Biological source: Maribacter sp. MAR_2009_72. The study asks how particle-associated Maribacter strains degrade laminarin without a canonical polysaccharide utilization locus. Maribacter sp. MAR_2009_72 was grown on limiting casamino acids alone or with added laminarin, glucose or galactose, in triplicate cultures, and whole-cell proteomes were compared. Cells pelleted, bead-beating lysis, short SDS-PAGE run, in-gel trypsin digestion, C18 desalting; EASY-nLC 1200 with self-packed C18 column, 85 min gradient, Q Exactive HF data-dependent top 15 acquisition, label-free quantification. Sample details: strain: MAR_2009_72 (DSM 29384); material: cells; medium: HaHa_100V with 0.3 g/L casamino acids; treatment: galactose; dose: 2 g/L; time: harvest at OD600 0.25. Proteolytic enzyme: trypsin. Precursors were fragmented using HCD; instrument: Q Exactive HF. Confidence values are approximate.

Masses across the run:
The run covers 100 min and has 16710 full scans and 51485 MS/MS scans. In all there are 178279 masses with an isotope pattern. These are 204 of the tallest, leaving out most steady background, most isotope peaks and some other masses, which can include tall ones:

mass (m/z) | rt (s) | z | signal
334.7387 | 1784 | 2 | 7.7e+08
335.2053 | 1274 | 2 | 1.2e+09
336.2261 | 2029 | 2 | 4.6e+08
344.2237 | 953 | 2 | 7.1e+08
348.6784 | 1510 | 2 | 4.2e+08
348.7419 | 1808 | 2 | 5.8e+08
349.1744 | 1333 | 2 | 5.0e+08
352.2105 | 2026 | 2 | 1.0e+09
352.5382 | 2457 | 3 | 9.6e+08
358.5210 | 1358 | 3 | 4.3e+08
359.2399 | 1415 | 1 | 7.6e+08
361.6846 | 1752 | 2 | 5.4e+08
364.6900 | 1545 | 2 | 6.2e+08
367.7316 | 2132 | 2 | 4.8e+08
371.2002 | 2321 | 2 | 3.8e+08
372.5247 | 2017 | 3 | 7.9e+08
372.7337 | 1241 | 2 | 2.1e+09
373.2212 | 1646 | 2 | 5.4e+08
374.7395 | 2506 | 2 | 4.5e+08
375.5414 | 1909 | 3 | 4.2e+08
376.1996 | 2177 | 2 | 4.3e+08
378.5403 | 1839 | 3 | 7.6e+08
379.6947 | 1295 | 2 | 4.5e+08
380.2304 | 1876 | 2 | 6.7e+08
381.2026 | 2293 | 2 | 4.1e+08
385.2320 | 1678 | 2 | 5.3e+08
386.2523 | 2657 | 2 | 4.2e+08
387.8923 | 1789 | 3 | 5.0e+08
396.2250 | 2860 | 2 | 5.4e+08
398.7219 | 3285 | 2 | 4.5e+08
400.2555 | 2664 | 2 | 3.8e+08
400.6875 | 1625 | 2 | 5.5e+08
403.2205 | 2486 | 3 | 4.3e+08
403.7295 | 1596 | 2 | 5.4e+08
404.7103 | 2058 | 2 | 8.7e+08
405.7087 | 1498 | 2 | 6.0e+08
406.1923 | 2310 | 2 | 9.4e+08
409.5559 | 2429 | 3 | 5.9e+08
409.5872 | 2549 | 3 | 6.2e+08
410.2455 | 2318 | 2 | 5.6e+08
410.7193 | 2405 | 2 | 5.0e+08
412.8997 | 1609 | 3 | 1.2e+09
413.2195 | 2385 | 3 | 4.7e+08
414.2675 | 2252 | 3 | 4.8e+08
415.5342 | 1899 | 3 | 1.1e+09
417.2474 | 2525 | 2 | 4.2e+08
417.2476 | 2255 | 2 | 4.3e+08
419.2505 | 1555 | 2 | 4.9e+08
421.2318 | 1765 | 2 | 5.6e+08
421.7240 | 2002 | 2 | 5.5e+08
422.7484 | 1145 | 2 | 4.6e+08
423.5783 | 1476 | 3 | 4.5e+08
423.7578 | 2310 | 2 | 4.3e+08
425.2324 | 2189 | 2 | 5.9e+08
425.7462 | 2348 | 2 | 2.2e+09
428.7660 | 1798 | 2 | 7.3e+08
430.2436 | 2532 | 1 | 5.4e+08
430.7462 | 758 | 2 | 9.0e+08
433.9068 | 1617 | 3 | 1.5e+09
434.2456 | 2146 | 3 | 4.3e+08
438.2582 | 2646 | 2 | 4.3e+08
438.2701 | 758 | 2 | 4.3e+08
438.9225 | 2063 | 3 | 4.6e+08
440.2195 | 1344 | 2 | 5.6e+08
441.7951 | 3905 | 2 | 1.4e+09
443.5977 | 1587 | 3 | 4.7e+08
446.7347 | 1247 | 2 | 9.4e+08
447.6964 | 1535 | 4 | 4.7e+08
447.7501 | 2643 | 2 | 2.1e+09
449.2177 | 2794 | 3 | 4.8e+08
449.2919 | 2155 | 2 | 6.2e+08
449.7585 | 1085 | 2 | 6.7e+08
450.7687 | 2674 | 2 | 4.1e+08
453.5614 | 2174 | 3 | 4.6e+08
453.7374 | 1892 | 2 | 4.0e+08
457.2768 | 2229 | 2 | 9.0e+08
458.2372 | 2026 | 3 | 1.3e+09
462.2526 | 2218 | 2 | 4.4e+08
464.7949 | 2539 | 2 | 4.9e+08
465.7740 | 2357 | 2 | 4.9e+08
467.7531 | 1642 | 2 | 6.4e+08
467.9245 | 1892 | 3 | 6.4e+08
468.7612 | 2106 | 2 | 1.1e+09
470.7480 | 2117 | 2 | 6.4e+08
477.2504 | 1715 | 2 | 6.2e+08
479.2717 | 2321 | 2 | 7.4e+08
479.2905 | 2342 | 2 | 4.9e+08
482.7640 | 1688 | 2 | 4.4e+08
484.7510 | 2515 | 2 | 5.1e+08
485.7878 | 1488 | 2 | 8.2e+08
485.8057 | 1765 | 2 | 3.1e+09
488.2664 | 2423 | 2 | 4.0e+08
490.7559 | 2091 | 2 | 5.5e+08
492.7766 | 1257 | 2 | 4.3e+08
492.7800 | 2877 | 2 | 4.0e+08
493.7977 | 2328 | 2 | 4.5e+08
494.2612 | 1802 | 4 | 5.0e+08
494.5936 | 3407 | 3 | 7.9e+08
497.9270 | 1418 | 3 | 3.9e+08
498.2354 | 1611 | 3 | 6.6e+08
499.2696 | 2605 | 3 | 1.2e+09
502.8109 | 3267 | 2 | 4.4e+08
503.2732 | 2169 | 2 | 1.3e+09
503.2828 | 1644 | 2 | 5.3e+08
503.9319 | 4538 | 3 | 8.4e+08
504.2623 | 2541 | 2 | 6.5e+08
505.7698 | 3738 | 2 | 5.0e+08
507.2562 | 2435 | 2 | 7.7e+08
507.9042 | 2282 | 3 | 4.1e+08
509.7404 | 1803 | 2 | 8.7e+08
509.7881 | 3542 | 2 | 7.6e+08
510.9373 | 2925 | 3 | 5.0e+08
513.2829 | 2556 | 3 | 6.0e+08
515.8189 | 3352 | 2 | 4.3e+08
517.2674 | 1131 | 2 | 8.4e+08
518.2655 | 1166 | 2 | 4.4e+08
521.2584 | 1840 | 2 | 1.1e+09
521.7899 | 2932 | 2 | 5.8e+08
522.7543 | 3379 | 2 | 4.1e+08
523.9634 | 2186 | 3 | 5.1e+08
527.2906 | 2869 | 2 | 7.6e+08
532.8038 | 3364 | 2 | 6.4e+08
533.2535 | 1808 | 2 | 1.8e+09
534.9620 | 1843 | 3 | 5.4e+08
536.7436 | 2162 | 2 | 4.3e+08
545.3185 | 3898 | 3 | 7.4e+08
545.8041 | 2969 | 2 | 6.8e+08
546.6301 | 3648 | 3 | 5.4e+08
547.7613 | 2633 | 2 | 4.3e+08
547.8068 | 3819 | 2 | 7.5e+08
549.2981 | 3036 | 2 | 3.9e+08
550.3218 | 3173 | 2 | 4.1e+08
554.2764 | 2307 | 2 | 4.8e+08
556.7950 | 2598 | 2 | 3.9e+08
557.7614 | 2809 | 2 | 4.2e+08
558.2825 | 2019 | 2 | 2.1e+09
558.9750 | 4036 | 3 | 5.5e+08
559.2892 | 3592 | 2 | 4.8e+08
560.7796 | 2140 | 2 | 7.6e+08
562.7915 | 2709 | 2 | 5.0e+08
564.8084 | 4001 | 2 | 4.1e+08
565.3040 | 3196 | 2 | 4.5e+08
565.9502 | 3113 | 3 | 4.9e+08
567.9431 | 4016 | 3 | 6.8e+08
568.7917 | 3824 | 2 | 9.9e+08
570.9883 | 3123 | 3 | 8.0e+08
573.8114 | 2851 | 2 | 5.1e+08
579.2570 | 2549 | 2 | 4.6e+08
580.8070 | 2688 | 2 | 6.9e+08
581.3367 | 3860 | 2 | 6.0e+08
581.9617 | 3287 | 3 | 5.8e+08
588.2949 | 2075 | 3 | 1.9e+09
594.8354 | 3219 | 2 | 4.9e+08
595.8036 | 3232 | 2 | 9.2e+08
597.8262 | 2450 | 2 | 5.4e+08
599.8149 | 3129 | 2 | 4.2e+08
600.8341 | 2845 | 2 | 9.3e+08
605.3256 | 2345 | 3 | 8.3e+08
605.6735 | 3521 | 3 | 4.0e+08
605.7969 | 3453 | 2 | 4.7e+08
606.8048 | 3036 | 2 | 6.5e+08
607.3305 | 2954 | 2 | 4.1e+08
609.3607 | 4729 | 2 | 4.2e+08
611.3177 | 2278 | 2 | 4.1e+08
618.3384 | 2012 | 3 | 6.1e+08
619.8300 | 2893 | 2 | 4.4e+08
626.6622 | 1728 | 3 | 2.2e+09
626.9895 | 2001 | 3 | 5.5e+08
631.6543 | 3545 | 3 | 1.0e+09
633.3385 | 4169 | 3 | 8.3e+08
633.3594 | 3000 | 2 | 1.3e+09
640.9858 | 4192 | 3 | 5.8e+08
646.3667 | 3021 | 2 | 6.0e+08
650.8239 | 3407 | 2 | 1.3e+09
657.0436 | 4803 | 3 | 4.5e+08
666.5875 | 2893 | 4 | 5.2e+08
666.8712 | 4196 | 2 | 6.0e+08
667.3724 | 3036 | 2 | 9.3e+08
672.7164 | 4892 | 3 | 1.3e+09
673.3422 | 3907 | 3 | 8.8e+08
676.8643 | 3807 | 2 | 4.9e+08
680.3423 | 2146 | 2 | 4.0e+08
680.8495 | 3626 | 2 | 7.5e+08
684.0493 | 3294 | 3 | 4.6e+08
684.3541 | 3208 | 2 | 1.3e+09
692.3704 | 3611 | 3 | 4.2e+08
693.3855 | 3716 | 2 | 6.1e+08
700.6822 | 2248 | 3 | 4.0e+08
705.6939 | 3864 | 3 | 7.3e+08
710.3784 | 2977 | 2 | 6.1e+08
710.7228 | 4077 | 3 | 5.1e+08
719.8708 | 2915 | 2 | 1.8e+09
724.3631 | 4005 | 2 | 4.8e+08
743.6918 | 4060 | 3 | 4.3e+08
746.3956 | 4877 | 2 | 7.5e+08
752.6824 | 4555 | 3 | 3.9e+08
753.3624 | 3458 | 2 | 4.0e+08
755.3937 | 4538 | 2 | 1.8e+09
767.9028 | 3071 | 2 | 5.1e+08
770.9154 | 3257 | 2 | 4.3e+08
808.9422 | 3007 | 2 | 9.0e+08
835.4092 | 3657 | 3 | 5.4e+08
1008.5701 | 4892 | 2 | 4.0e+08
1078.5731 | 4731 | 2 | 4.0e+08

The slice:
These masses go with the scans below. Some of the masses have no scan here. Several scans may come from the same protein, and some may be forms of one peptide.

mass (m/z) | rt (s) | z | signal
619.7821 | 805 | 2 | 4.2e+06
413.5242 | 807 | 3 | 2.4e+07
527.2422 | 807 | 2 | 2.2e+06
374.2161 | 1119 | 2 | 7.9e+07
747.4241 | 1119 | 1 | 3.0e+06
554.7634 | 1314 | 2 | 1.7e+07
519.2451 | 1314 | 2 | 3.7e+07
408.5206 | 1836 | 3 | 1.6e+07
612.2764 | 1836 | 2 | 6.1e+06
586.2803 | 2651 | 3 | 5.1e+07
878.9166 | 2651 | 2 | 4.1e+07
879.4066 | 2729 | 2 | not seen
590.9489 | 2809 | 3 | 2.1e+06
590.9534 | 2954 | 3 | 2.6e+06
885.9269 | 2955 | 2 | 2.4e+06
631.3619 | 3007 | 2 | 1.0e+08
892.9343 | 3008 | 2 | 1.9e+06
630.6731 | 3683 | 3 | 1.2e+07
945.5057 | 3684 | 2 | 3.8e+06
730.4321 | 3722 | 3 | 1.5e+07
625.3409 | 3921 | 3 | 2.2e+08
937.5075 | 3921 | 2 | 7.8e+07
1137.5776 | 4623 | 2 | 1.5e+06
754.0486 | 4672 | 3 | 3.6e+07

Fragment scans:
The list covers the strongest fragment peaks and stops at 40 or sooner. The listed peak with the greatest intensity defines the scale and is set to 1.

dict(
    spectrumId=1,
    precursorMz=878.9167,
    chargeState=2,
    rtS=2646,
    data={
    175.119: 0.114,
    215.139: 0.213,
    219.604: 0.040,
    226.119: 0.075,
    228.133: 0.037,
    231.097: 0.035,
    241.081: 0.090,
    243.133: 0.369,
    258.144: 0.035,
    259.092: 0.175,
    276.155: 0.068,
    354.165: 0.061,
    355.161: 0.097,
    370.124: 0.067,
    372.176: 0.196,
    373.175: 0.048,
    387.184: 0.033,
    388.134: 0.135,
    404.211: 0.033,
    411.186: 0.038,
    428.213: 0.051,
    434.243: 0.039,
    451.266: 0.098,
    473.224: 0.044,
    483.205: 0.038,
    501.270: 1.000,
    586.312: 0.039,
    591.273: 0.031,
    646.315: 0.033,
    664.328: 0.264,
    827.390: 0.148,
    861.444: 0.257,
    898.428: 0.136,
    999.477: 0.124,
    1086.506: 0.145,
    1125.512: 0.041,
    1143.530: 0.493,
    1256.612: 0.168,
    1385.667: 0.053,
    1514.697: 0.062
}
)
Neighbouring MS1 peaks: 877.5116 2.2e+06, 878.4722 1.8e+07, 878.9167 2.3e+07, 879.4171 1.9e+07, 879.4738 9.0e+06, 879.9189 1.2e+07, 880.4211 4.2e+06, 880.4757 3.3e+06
Annotation:
y(2) 276.155
y(3) 404.211
y(4) 501.270
y(5) 664.328
y(6) 827.390
y(7) 898.428
y(8) 999.477
y(9) 1086.506
y(10) 1143.530
y(11) 1256.612
y(12) 1385.667
y(13) 1514.697
b(2) 243.133
b(3) 372.176
y(2)-H2O 258.144
y(3)-NH3 387.184
y(5)-H2O 646.315
y(10)-H2O 1125.512
b(3)-H2O 354.165
b(4)-H2O 483.205
a(2) 215.139
int. PQ 226.119
int. EE-CO 231.097
int. EE-H2O 241.081
int. EE 259.092
int. PQE 355.161
int. EEE-H2O 370.124
int. EEE 388.134
Proposed peptide: IEEELGSTAYYPQEK
Reliability: 0.99

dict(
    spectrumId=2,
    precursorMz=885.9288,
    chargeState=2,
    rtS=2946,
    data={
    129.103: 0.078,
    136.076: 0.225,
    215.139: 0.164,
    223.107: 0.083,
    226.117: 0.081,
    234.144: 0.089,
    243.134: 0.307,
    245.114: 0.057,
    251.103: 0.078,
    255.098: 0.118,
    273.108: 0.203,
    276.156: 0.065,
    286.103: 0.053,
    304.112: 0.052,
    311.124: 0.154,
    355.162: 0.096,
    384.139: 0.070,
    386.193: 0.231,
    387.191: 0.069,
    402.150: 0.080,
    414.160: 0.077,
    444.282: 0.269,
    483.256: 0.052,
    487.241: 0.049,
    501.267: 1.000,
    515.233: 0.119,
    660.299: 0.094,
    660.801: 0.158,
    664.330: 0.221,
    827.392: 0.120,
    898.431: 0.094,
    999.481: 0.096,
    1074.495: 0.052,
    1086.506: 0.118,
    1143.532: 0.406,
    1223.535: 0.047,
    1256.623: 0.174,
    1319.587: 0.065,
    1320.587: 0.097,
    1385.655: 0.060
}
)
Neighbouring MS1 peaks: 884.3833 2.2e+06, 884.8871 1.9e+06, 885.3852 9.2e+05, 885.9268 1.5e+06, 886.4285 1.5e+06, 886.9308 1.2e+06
Compared with scan 1, the neutral mass is about 14.02 Da heavier. The peaks in common include scan 1's y(5), y(6), y(7), y(8), y(9), y(10), y(11) and y(12). Moved by the same mass: that scan's b(3) to 386.193.
Annotation:
y(2) 276.156
y(4) 501.267
y(5) 664.330
y(6) 827.392
y(7) 898.431
y(8) 999.481
y(9) 1086.506
y(10) 1143.532
y(11) 1256.623
y(12) 1385.655
b(2) 243.134
b(3) 386.193
b(4) 515.233
y(1)-H2O 129.103
y(3)-NH3 387.191
y(4)-H2O 483.256
a(2) 215.139
a(4) 487.241
int. PQ 226.117
int. EE[+14.0157]-CO 245.114
int. EE[+14.0157]-H2O 255.098
int. EE[+14.0157] 273.108
int. PQE 355.162
int. EE[+14.0157]E-H2O 384.139
int. EE[+14.0157]E 402.150
imm Y 136.076
Proposed peptide: IEE[+14.0157]ELGSTAYYPQEK
Reliability: 0.90

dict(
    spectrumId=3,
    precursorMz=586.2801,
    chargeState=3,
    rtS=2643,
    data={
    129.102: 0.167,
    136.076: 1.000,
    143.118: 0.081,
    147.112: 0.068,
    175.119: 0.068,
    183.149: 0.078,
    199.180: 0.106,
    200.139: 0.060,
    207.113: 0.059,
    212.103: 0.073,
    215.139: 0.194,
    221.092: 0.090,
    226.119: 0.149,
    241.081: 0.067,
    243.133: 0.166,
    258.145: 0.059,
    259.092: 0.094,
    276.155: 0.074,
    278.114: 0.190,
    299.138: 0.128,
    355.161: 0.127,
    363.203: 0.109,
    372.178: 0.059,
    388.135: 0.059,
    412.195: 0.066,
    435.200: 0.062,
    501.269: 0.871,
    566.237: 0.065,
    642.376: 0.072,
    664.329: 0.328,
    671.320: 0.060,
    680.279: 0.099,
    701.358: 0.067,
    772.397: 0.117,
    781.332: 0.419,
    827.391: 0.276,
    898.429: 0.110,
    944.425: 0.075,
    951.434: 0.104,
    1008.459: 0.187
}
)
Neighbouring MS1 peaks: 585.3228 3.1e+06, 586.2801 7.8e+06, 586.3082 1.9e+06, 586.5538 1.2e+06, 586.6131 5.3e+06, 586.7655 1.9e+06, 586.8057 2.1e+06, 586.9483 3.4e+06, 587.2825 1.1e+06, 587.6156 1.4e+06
The same neutral mass as scan 1, at another charge and at about the same time. Recurring here: that scan's b(2), b(3), y(2), y(4), y(5), y(6) and y(7).
Annotation:
y(1) 147.112
y(2) 276.155
y(4) 501.269
y(5) 664.329
y(6) 827.391
y(7) 898.429
b(2) 243.133
b(3) 372.178
b(6) 671.320
y(1)-H2O 129.102
y(2)-H2O 258.145
a(2) 215.139
int. PQ 226.119
int. EE-H2O 241.081
int. EE 259.092
int. PQE 355.161
int. EEE 388.135
imm Y 136.076
Proposed peptide: IEEELGSTAYYPQEK
Reliability: 0.99

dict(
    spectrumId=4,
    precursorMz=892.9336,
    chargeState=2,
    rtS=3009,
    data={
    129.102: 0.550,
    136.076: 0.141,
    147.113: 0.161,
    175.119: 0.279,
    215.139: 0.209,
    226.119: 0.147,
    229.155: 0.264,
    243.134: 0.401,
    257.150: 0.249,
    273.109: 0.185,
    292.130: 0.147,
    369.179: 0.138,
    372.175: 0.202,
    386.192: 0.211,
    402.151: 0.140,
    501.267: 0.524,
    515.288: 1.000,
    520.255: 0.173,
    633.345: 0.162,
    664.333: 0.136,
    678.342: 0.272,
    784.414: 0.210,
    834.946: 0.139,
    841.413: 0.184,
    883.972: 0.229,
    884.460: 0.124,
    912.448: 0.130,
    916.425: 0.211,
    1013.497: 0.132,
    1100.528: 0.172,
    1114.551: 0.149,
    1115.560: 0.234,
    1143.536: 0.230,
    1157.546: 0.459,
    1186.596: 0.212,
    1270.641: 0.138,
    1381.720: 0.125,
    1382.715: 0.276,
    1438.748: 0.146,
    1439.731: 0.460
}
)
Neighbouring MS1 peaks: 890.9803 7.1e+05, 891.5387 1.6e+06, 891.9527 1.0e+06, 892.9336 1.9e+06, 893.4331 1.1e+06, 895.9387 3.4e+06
Annotation:
y(1) 147.113
y(4) 515.288
y(5) 678.342
y(6) 841.413
y(7) 912.448
y(8) 1013.497
y(9) 1100.528
y(10) 1157.546
y(11) 1270.641
b(2) 243.134
b(3) 386.192
y(1)-H2O 129.102
a(2) 215.139
int. PQE[+14.0157] 369.179
int. EE[+14.0157]E 402.151
imm Y 136.076
Proposed peptide: IEE[+14.0157]ELGSTAYYPQE[+14.0157]K
Reliability: 0.45
Lower-ranked matches: IEEE[+14.0157]LGSTAYYPQE[+14.0157]K, probability 0.30; IE[+14.0157]EELGSTAYYPQE[+14.0157]K, probability 0.15
The site of the modification is ambiguous.

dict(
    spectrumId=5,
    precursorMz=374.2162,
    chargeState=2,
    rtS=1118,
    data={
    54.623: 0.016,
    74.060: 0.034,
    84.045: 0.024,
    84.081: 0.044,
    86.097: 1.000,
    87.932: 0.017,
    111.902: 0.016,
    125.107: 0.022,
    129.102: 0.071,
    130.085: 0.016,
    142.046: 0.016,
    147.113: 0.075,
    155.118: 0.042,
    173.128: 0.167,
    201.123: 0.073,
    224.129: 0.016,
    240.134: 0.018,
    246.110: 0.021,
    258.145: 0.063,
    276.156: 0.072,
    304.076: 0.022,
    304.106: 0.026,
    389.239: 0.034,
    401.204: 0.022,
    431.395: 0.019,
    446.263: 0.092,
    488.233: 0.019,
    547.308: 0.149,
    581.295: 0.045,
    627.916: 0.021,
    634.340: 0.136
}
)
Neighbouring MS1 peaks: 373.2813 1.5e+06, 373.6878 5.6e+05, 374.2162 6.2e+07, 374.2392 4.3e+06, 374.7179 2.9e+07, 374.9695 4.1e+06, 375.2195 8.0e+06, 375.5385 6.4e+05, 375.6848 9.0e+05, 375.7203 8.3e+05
Annotation:
y(1) 147.113
y(2) 276.156
y(3) 389.239
y(4) 446.263
y(5) 547.308
y(6) 634.340
b(2) 201.123
y(1)-H2O 129.102
y(1)-NH3 130.085
y(2)-H2O 258.145
a(2) 173.128
int. STG 246.110
int. TGIE 401.204
imm T 74.060
imm E-H2O 84.045
imm K-NH3 84.081
imm L/I 86.097
Proposed peptide: LSTGIEK
Reliability: 0.99

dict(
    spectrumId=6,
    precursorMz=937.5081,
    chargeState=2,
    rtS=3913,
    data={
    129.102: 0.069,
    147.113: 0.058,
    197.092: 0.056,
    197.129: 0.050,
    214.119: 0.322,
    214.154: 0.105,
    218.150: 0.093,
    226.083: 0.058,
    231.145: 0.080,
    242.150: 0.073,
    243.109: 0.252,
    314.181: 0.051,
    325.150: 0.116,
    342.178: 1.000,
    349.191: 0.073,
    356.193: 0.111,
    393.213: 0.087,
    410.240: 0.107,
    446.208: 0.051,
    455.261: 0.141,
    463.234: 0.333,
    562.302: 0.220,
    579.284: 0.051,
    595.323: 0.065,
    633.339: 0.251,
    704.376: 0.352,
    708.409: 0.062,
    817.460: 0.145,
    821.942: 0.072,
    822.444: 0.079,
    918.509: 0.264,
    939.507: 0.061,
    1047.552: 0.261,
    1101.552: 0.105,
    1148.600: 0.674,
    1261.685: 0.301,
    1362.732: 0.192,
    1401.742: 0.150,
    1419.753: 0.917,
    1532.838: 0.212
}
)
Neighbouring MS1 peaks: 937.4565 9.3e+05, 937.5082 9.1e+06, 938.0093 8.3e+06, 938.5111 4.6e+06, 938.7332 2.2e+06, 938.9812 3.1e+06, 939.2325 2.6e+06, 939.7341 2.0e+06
Annotation:
y(1) 147.113
y(2) 218.150
y(3) 349.191
y(4) 463.234
y(5) 562.302
y(6) 633.339
y(7) 704.376
y(8) 817.460
y(9) 918.509
y(10) 1047.552
y(11) 1148.600
y(12) 1261.685
y(13) 1362.732
y(14) 1419.753
y(15) 1532.838
b(2) 214.119
b(3) 342.178
b(4) 455.261
y(1)-H2O 129.102
y(4)-NH3 446.208
y(14)-H2O 1401.742
y(16)-H2O++ 821.942
y(16)-NH3++ 822.444
b(2)-NH3 197.092
b(3)-NH3 325.150
b(6)-H2O 595.323
b(7)-H2O 708.409
a(3) 314.181
int. QI-CO 214.154
int. QI 242.150
int. NQ 243.109
int. NQI 356.193
Proposed peptide: VNQIGTLTETIAAVNMAK
Reliability: 0.99

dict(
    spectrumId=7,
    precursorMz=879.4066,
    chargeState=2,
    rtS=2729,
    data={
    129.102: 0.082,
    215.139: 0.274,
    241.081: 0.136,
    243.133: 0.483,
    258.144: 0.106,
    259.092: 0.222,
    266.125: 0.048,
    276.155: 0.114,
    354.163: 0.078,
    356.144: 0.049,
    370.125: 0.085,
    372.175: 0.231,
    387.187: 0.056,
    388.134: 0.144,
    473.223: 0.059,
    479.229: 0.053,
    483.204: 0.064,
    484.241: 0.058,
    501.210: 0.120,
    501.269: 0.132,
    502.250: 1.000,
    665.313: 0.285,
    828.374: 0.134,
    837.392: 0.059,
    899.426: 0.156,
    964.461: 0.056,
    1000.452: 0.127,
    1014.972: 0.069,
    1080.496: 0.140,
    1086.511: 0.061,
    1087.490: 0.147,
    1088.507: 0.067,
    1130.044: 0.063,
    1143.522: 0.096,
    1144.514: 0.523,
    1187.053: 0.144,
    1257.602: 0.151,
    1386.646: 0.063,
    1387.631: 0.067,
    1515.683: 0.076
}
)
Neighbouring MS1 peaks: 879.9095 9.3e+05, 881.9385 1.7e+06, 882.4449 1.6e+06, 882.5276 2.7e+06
Relative to scan 1, this peptide measures about 0.98 Da heavier. Shared peaks include scan 1's b(2), b(3) and y(2). Shifted by that mass: that scan's y(4) to 502.250, y(5) to 665.313, y(6) to 828.374, y(8) to 1000.452, y(9) to 1087.490.
Annotation:
y(2) 276.155
y(4) 502.250
y(5) 665.313
y(6) 828.374
y(8) 1000.452
y(9) 1087.490
y(10) 1144.514
y(11) 1257.602
y(12) 1386.646
y(13) 1515.683
b(2) 243.133
b(3) 372.175
y(1)-H2O 129.102
y(2)-H2O 258.144
y(3)-H2O 387.187
y(4)-H2O 484.241
b(3)-H2O 354.163
b(4)-H2O 483.204
a(2) 215.139
int. EE-H2O 241.081
int. EE 259.092
int. PQ[+0.9840]E 356.144
int. EEE-H2O 370.125
int. EEE 388.134
Proposed peptide: IEEELGSTAYYPQ[+0.9840]EK
Reliability: 0.98

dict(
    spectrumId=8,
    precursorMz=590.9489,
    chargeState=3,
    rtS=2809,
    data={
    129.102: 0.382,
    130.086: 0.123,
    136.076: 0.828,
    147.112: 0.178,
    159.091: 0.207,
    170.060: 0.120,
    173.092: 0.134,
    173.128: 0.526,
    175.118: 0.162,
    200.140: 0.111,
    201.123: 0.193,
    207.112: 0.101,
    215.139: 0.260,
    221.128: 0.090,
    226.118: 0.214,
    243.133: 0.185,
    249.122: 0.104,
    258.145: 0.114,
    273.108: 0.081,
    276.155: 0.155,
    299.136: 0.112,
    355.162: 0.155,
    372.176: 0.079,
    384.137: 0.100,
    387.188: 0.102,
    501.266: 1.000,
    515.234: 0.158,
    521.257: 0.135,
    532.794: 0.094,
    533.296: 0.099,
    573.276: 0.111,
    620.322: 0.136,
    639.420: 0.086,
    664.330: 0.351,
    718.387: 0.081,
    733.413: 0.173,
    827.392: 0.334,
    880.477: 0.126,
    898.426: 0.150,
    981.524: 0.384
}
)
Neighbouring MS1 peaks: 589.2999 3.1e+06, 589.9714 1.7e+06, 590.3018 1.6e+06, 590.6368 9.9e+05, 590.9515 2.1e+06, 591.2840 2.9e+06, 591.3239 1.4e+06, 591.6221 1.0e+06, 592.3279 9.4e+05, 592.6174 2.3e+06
Same neutral mass as scan 2, at another charge, but 2 min earlier. A modification may sit on another residue here, which would move the fragments between the two sites. Recurring here: that scan's b(2), b(4), y(2), y(4), y(5), y(6) and y(7).
Annotation:
y(1) 147.112
y(2) 276.155
y(4) 501.266
y(5) 664.330
y(6) 827.392
y(7) 898.426
b(2) 243.133
b(3) 372.176
b(4) 515.234
y(1)-H2O 129.102
y(1)-NH3 130.086
y(2)-H2O 258.145
y(3)-NH3 387.188
a(2) 215.139
int. TA 173.092
int. PQ 226.118
int. EE[+14.0157] 273.108
int. PQE 355.162
imm Y 136.076
Proposed peptide: IEEE[+14.0157]LGSTAYYPQEK
Reliability: 0.85
Lower-ranked matches: IEE[+14.0157]ELGSTAYYPQEK, probability 0.05
The site of the modification is ambiguous.

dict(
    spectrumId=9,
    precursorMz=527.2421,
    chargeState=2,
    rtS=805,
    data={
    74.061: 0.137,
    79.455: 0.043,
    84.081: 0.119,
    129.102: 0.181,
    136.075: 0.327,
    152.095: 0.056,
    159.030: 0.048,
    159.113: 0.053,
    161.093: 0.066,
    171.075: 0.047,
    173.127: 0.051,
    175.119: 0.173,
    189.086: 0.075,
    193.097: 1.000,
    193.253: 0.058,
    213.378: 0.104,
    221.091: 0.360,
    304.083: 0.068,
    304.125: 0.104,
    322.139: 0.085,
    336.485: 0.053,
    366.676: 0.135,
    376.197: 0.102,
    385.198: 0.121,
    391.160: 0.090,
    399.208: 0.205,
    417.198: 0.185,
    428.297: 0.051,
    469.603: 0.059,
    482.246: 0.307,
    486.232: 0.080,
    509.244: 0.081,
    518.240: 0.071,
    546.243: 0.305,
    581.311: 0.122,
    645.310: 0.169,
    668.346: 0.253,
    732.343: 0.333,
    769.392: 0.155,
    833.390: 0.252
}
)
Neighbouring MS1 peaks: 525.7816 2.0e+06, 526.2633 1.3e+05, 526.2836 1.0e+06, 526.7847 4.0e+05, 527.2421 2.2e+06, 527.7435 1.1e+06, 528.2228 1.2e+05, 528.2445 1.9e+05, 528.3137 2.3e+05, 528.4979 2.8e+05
Annotation:
y(1) 175.119
y(3) 399.208
y(4) 546.243
y(5) 645.310
y(6) 732.343
y(6)++ 366.676
y(7) 833.390
y(7)++ 417.198
b(2) 221.091
b(3) 322.139
y(4)-CH4SO 482.246
y(5)-CH4SO 581.311
y(6)-CH4SO 668.346
y(7)-CH4SO 769.392
y(7)-CH4SO++ 385.198
b(3)-H2O 304.125
b(4)-H2O 391.160
a(2) 193.097
p-H2O++ 518.240
int. TS-CO 161.093
int. TS-H2O 171.075
int. TS 189.086
imm T 74.061
imm Y 136.075
Proposed peptide: GYTSVM[+15.9949]SHR
Reliability: 0.99

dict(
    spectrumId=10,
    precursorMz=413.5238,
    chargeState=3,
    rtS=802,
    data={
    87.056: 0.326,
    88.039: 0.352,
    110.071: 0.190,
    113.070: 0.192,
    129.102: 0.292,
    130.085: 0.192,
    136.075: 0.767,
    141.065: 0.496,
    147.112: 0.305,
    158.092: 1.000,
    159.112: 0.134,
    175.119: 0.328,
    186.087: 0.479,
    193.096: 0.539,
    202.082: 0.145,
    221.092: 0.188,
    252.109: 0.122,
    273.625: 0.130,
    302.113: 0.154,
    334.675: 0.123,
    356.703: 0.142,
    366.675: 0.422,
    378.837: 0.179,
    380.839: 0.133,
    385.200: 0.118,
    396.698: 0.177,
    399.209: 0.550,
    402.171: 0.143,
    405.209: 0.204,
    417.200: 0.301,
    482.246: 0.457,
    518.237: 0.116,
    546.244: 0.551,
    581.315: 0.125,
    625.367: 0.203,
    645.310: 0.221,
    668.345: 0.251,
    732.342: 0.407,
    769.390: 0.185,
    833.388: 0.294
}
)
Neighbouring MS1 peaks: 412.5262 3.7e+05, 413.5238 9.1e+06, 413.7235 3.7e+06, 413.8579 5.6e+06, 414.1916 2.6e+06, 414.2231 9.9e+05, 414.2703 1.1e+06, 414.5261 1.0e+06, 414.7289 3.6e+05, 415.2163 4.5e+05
Against scan 9, this peptide measures about 185.08 Da heavier. The two peak together, so the shorter may have broken off the longer in the ion source. The peaks in common include that scan's y(1), y(3), y(4), y(5), y(6), y(6)++, y(7) and y(7)++.
Annotation:
y(1) 175.119
y(3) 399.209
y(4) 546.244
y(4)++ 273.625
y(5) 645.310
y(6) 732.342
y(6)++ 366.675
y(7) 833.388
y(7)++ 417.200
b(2) 186.087
y(4)-CH4SO 482.246
y(5)-CH4SO 581.315
y(6)-CH4SO 668.345
y(6)-CH4SO++ 334.675
y(7)-CH4SO 769.390
y(7)-CH4SO++ 385.200
y(9)-H2O++ 518.237
a(1) 87.056
a(2) 158.092
int. GY-CO 193.096
int. GY 221.092
imm H 110.071
imm Y 136.075
Proposed peptide: NAGYTSVM[+15.9949]SHR
Reliability: 0.99

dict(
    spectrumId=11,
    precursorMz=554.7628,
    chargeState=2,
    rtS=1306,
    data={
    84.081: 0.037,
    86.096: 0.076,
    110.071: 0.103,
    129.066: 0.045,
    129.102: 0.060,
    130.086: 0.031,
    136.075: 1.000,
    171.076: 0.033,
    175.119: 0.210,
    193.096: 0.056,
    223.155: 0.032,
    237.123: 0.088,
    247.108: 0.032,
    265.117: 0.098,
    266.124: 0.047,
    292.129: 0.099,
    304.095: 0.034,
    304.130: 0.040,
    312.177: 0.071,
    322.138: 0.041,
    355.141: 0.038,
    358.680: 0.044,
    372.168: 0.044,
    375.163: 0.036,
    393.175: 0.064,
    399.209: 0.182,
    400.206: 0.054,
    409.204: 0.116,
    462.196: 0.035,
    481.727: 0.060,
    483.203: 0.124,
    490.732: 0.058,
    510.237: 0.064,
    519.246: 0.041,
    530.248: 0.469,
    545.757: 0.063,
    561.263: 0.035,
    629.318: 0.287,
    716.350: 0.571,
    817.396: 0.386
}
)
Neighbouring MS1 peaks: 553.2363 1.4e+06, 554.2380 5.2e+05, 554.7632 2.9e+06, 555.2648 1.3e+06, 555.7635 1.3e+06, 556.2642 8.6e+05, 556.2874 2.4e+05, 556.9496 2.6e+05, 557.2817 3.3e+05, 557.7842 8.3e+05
Annotation:
y(1) 175.119
y(2) 312.177
y(3) 399.209
y(4) 530.248
y(5) 629.318
y(6) 716.350
y(6)++ 358.680
y(7) 817.396
y(7)++ 409.204
y(8)++ 490.732
y(9)++ 519.246
b(2) 129.066
b(3) 292.129
b(4) 393.175
y(8)-H2O++ 481.727
y(9)-H2O++ 510.237
b(4)-H2O 375.163
b(5)-H2O 462.196
b(6)-H2O 561.263
p-H2O++ 545.757
int. YT-CO 237.123
int. YT-H2O 247.108
int. YT 265.117
int. GYT-H2O 304.130
int. GYT 322.138
imm H 110.071
imm Y 136.075
Proposed peptide: AGYTSVMSHR
Reliability: 0.99

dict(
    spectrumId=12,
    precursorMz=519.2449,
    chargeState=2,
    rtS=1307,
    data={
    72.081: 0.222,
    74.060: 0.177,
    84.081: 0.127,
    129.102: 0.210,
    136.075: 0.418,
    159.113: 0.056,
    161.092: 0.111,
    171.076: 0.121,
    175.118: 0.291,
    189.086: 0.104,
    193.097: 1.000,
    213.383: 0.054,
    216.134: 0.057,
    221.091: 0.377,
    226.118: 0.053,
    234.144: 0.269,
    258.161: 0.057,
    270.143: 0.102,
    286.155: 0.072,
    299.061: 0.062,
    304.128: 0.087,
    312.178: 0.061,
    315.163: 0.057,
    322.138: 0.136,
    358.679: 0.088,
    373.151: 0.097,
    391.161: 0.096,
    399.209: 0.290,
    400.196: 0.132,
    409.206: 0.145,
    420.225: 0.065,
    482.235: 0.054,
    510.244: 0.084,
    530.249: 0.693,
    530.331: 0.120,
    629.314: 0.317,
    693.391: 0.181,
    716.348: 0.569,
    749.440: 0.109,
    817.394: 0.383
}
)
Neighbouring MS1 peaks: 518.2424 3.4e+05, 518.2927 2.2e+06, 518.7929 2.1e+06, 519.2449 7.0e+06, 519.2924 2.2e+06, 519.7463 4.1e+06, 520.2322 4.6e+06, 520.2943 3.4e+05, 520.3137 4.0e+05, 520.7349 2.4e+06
Relative to scan 9, the neutral mass is about 15.99 Da lighter. Shared peaks include scan 9's b(2), b(3), y(1) and y(3). Shifted by that mass, divided by the ion's charge: that scan's y(4) to 530.249, y(5) to 629.314, y(6) to 716.348, y(6)++ to 358.679, y(7) to 817.394.
Annotation:
y(1) 175.118
y(2) 312.178
y(3) 399.209
y(4) 530.249
y(5) 629.314
y(5)++ 315.163
y(6) 716.348
y(6)++ 358.679
y(7) 817.394
y(7)++ 409.206
b(2) 221.091
b(3) 322.138
y(7)-H2O++ 400.196
b(3)-H2O 304.128
b(4)-H2O 391.161
a(2) 193.097
p-H2O++ 510.244
int. TS-CO 161.092
int. TS-H2O 171.076
int. TS 189.086
imm V 72.081
imm T 74.060
imm Y 136.075
Proposed peptide: GYTSVMSHR
Reliability: 0.99

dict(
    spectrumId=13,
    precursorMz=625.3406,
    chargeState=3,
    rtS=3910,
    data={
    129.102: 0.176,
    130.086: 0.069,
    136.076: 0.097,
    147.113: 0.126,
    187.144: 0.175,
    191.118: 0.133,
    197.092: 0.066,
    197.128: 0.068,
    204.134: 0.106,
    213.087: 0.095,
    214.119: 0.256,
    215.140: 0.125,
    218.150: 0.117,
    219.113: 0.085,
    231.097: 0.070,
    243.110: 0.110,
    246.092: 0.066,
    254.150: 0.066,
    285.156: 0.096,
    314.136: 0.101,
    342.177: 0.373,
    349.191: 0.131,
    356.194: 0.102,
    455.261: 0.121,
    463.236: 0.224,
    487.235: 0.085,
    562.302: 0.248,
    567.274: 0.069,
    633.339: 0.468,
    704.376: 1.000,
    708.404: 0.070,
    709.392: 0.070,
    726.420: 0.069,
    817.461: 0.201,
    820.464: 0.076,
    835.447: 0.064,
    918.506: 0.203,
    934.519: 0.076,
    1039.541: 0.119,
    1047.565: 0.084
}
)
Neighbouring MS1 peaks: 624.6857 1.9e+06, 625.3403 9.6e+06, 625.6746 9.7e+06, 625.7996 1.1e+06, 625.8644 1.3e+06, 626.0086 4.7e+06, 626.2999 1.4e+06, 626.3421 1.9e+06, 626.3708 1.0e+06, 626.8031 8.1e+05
Same neutral mass as scan 6, in a different charge state and at about the same time. Recurring here: that scan's y(2), y(3), y(4), y(5), y(6), y(7), y(8) and y(9).
Annotation:
y(1) 147.113
y(2) 218.150
y(3) 349.191
y(4) 463.236
y(5) 562.302
y(6) 633.339
y(7) 704.376
y(8) 817.461
y(9) 918.506
b(2) 214.119
b(3) 342.177
b(4) 455.261
b(7) 726.420
y(1)-H2O 129.102
y(1)-NH3 130.086
b(2)-NH3 197.092
b(7)-H2O 708.404
b(7)-NH3 709.392
b(10)-H2O 1039.541
int. TL-CO 187.144
int. TL-H2O 197.128
int. TE-H2O 213.087
int. TL 215.140
int. TE 231.097
int. NQ 243.110
int. NM 246.092
int. AVN 285.156
int. NQI 356.194
Proposed peptide: VNQIGTLTETIAAVNMAK
Reliability: 0.99

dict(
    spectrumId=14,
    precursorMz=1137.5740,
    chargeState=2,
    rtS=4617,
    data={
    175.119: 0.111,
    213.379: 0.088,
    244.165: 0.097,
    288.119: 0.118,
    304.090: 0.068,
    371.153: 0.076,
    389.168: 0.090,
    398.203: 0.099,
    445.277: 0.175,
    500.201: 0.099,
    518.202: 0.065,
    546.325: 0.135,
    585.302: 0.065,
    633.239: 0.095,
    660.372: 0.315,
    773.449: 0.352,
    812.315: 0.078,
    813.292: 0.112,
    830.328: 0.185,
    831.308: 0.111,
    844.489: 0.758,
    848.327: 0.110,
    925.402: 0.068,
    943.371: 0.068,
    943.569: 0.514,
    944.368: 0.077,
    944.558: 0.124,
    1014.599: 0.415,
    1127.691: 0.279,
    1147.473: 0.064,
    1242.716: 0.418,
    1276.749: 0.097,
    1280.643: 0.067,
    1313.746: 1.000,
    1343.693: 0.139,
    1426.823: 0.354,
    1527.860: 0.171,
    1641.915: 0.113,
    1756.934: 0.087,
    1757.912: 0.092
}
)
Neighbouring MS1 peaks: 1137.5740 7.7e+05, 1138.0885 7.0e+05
Annotation:
y(4) 445.277
y(5) 546.325
y(6) 660.372
y(7) 773.449
y(8) 844.489
y(9) 943.569
y(10) 1014.599
y(11) 1127.691
y(12) 1242.716
y(13) 1313.746
y(14) 1426.823
y(15) 1527.860
y(16) 1641.915
y(17) 1756.934
b(3) 288.119
b(4) 389.168
b(5) 518.202
b(6) 633.239
b(8) 848.327
b(11) 1147.473
b(4)-H2O 371.153
b(5)-H2O 500.201
b(8)-H2O 830.328
b(8)-NH3 831.308
b(9)-NH3 944.368
Proposed peptide: SGE[+14.0157]TEDNTIADLAVALNTGQIK
Reliability: 0.85

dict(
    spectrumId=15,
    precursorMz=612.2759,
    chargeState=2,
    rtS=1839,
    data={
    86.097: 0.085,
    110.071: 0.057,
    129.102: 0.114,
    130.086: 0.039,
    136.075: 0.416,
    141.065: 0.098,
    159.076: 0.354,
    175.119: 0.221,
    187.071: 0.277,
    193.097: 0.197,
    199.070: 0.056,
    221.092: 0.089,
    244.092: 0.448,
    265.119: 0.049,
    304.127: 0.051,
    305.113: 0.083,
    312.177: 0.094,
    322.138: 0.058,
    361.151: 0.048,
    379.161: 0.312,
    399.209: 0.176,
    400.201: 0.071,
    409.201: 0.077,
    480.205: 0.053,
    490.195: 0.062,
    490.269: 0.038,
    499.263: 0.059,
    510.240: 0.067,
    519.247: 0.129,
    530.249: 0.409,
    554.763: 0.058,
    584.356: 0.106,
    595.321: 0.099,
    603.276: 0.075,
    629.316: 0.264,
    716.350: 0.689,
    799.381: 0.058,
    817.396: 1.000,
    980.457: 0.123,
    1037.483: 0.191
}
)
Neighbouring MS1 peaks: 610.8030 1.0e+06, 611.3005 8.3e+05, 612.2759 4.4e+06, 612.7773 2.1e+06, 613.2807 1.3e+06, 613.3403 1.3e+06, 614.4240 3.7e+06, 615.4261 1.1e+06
Relative to scan 11, this peptide measures about 115.03 Da heavier. The peaks in common include scan 11's y(2), y(3), y(4), y(5), y(6), y(7), y(7)++ and y(9)++. Shifted by that mass: scan 11's b(2) to 244.092 (b(3) here).
Annotation:
y(1) 175.119
y(2) 312.177
y(3) 399.209
y(4) 530.249
y(5) 629.316
y(6) 716.350
y(7) 817.396
y(7)++ 409.201
y(8) 980.457
y(9) 1037.483
y(9)++ 519.247
y(10)++ 554.763
b(2) 187.071
b(3) 244.092
y(7)-H2O 799.381
y(7)-H2O++ 400.201
y(9)-H2O++ 510.240
b(5)-H2O 490.195
a(2) 159.076
p-H2O++ 603.276
int. GY-CO 193.097
int. GY 221.092
int. YT 265.119
int. GYT-H2O 304.127
int. GYT 322.138
imm H 110.071
imm Y 136.075
Proposed peptide: N[+0.9840]AGYTSVMSHR
Reliability: 0.99

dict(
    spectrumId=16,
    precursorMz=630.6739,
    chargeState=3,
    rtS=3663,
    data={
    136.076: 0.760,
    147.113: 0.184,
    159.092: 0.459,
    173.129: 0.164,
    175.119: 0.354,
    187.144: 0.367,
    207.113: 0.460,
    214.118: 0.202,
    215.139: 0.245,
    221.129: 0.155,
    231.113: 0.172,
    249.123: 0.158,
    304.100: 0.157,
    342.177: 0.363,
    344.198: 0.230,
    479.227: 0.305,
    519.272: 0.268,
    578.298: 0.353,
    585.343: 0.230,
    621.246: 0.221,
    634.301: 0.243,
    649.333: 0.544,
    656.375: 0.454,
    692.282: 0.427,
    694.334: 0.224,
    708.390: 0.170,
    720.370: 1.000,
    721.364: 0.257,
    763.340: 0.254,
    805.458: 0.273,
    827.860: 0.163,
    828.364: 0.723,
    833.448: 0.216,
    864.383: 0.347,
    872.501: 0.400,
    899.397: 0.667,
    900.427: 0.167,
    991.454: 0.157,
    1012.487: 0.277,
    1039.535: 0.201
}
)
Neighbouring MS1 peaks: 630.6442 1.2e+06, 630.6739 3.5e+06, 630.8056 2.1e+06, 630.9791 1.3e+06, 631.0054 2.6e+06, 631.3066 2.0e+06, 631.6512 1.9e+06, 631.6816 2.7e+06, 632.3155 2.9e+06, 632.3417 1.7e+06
Relative to scan 6, this peptide measures about 16.00 Da heavier. Shared peaks include that scan's b(2), b(3) and y(1). Shifted by that mass: scan 6's y(4) to 479.227, y(5) to 578.298, y(6) to 649.333, y(7) to 720.370, y(8) to 833.448.
Annotation:
y(1) 147.113
y(4) 479.227
y(5) 578.298
y(6) 649.333
y(7) 720.370
y(8) 833.448
b(2) 214.118
b(3) 342.177
y(7)-CH4SO 656.375
b(10)-H2O 1039.535
Proposed peptide: VNQIGTLTETIAAVNM[+15.9949]AK
Reliability: 0.90

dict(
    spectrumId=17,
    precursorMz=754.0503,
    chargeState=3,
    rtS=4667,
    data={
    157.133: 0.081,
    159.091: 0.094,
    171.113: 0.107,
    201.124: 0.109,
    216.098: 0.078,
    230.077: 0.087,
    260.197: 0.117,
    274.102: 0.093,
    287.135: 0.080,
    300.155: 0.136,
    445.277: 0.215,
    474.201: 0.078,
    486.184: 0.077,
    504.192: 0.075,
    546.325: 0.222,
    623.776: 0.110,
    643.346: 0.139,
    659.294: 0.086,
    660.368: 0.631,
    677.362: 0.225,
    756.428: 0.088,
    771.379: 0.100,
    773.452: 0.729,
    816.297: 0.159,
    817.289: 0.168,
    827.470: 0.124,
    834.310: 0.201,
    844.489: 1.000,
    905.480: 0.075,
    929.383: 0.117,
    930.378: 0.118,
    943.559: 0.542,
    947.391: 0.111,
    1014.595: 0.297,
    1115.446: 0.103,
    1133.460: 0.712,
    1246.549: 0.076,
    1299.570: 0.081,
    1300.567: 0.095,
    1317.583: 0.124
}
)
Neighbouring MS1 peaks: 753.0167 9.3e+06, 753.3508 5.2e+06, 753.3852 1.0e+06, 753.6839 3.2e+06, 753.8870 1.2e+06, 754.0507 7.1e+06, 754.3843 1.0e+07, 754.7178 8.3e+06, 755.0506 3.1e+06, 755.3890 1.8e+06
Against scan 14, this peptide measures about 14.00 Da lighter. The peaks in common include scan 14's y(4), y(5), y(6), y(7), y(8), y(9) and y(10). Moved by the same mass: scan 14's b(5) to 504.192, b(8) to 834.310, b(11) to 1133.460.
Annotation:
y(2) 260.197
y(4) 445.277
y(5) 546.325
y(6) 660.368
y(7) 773.452
y(8) 844.489
y(9) 943.559
y(10) 1014.595
b(3) 274.102
b(5) 504.192
b(8) 834.310
b(9) 947.391
b(11) 1133.460
b(12) 1246.549
b(13) 1317.583
y(6)-NH3 643.346
y(7)-NH3 756.428
y(8)-NH3 827.470
b(5)-H2O 486.184
b(8)-H2O 816.297
b(8)-NH3 817.289
b(9)-H2O 929.383
b(9)-NH3 930.378
b(11)-H2O 1115.446
b(13)-H2O 1299.570
int. AV 171.113
int. NT 216.098
int. DN 230.077
int. TGQ 287.135
int. IAD 300.155
b(13)-H2O isotope 1300.567
Proposed peptide: SGETEDNTIADLAVALNTGQIK
Reliability: 0.99

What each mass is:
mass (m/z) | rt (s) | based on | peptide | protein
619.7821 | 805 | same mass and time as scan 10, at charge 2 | NAGYTSVM[+15.9949]SHR | eno
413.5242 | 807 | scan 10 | NAGYTSVM[+15.9949]SHR | eno
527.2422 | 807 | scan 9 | GYTSVM[+15.9949]SHR | eno
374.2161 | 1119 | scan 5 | LSTGIEK | eno
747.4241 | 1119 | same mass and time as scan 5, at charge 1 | LSTGIEK | eno
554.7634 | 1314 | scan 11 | AGYTSVMSHR | eno
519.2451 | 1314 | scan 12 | GYTSVMSHR | eno
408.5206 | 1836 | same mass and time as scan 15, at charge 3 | N[+0.9840]AGYTSVMSHR | eno
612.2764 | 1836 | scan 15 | N[+0.9840]AGYTSVMSHR | eno
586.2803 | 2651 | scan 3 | IEEELGSTAYYPQEK | eno
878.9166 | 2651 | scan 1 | IEEELGSTAYYPQEK | eno
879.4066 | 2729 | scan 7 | IEEELGSTAYYPQ[+0.9840]EK | eno
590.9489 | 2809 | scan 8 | IEEE[+14.0157]LGSTAYYPQEK (site uncertain) | eno
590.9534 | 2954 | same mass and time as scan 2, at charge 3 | IEE[+14.0157]ELGSTAYYPQEK | eno
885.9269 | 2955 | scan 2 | IEE[+14.0157]ELGSTAYYPQEK | eno
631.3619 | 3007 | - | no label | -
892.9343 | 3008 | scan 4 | IEE[+14.0157]ELGSTAYYPQE[+14.0157]K (site uncertain) | eno
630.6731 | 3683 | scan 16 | VNQIGTLTETIAAVNM[+15.9949]AK | eno
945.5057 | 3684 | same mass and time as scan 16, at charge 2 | VNQIGTLTETIAAVNM[+15.9949]AK | eno
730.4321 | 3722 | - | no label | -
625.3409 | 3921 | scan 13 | VNQIGTLTETIAAVNMAK | eno
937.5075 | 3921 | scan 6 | VNQIGTLTETIAAVNMAK | eno
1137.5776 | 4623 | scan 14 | SGE[+14.0157]TEDNTIADLAVALNTGQIK | eno
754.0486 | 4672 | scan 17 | SGETEDNTIADLAVALNTGQIK | eno

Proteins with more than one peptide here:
- Scans 1, 2, 3, 4, 5, 6, 7, 8, 9, 10, 11, 12, 13, 14, 15, 16 and 17: 7 peptides of Enolase (eno, A0A1H4NCQ0, Maribacter dokdonensis). These scans cover residues 326-332, 342-392 and 411-425 of its 430 residues.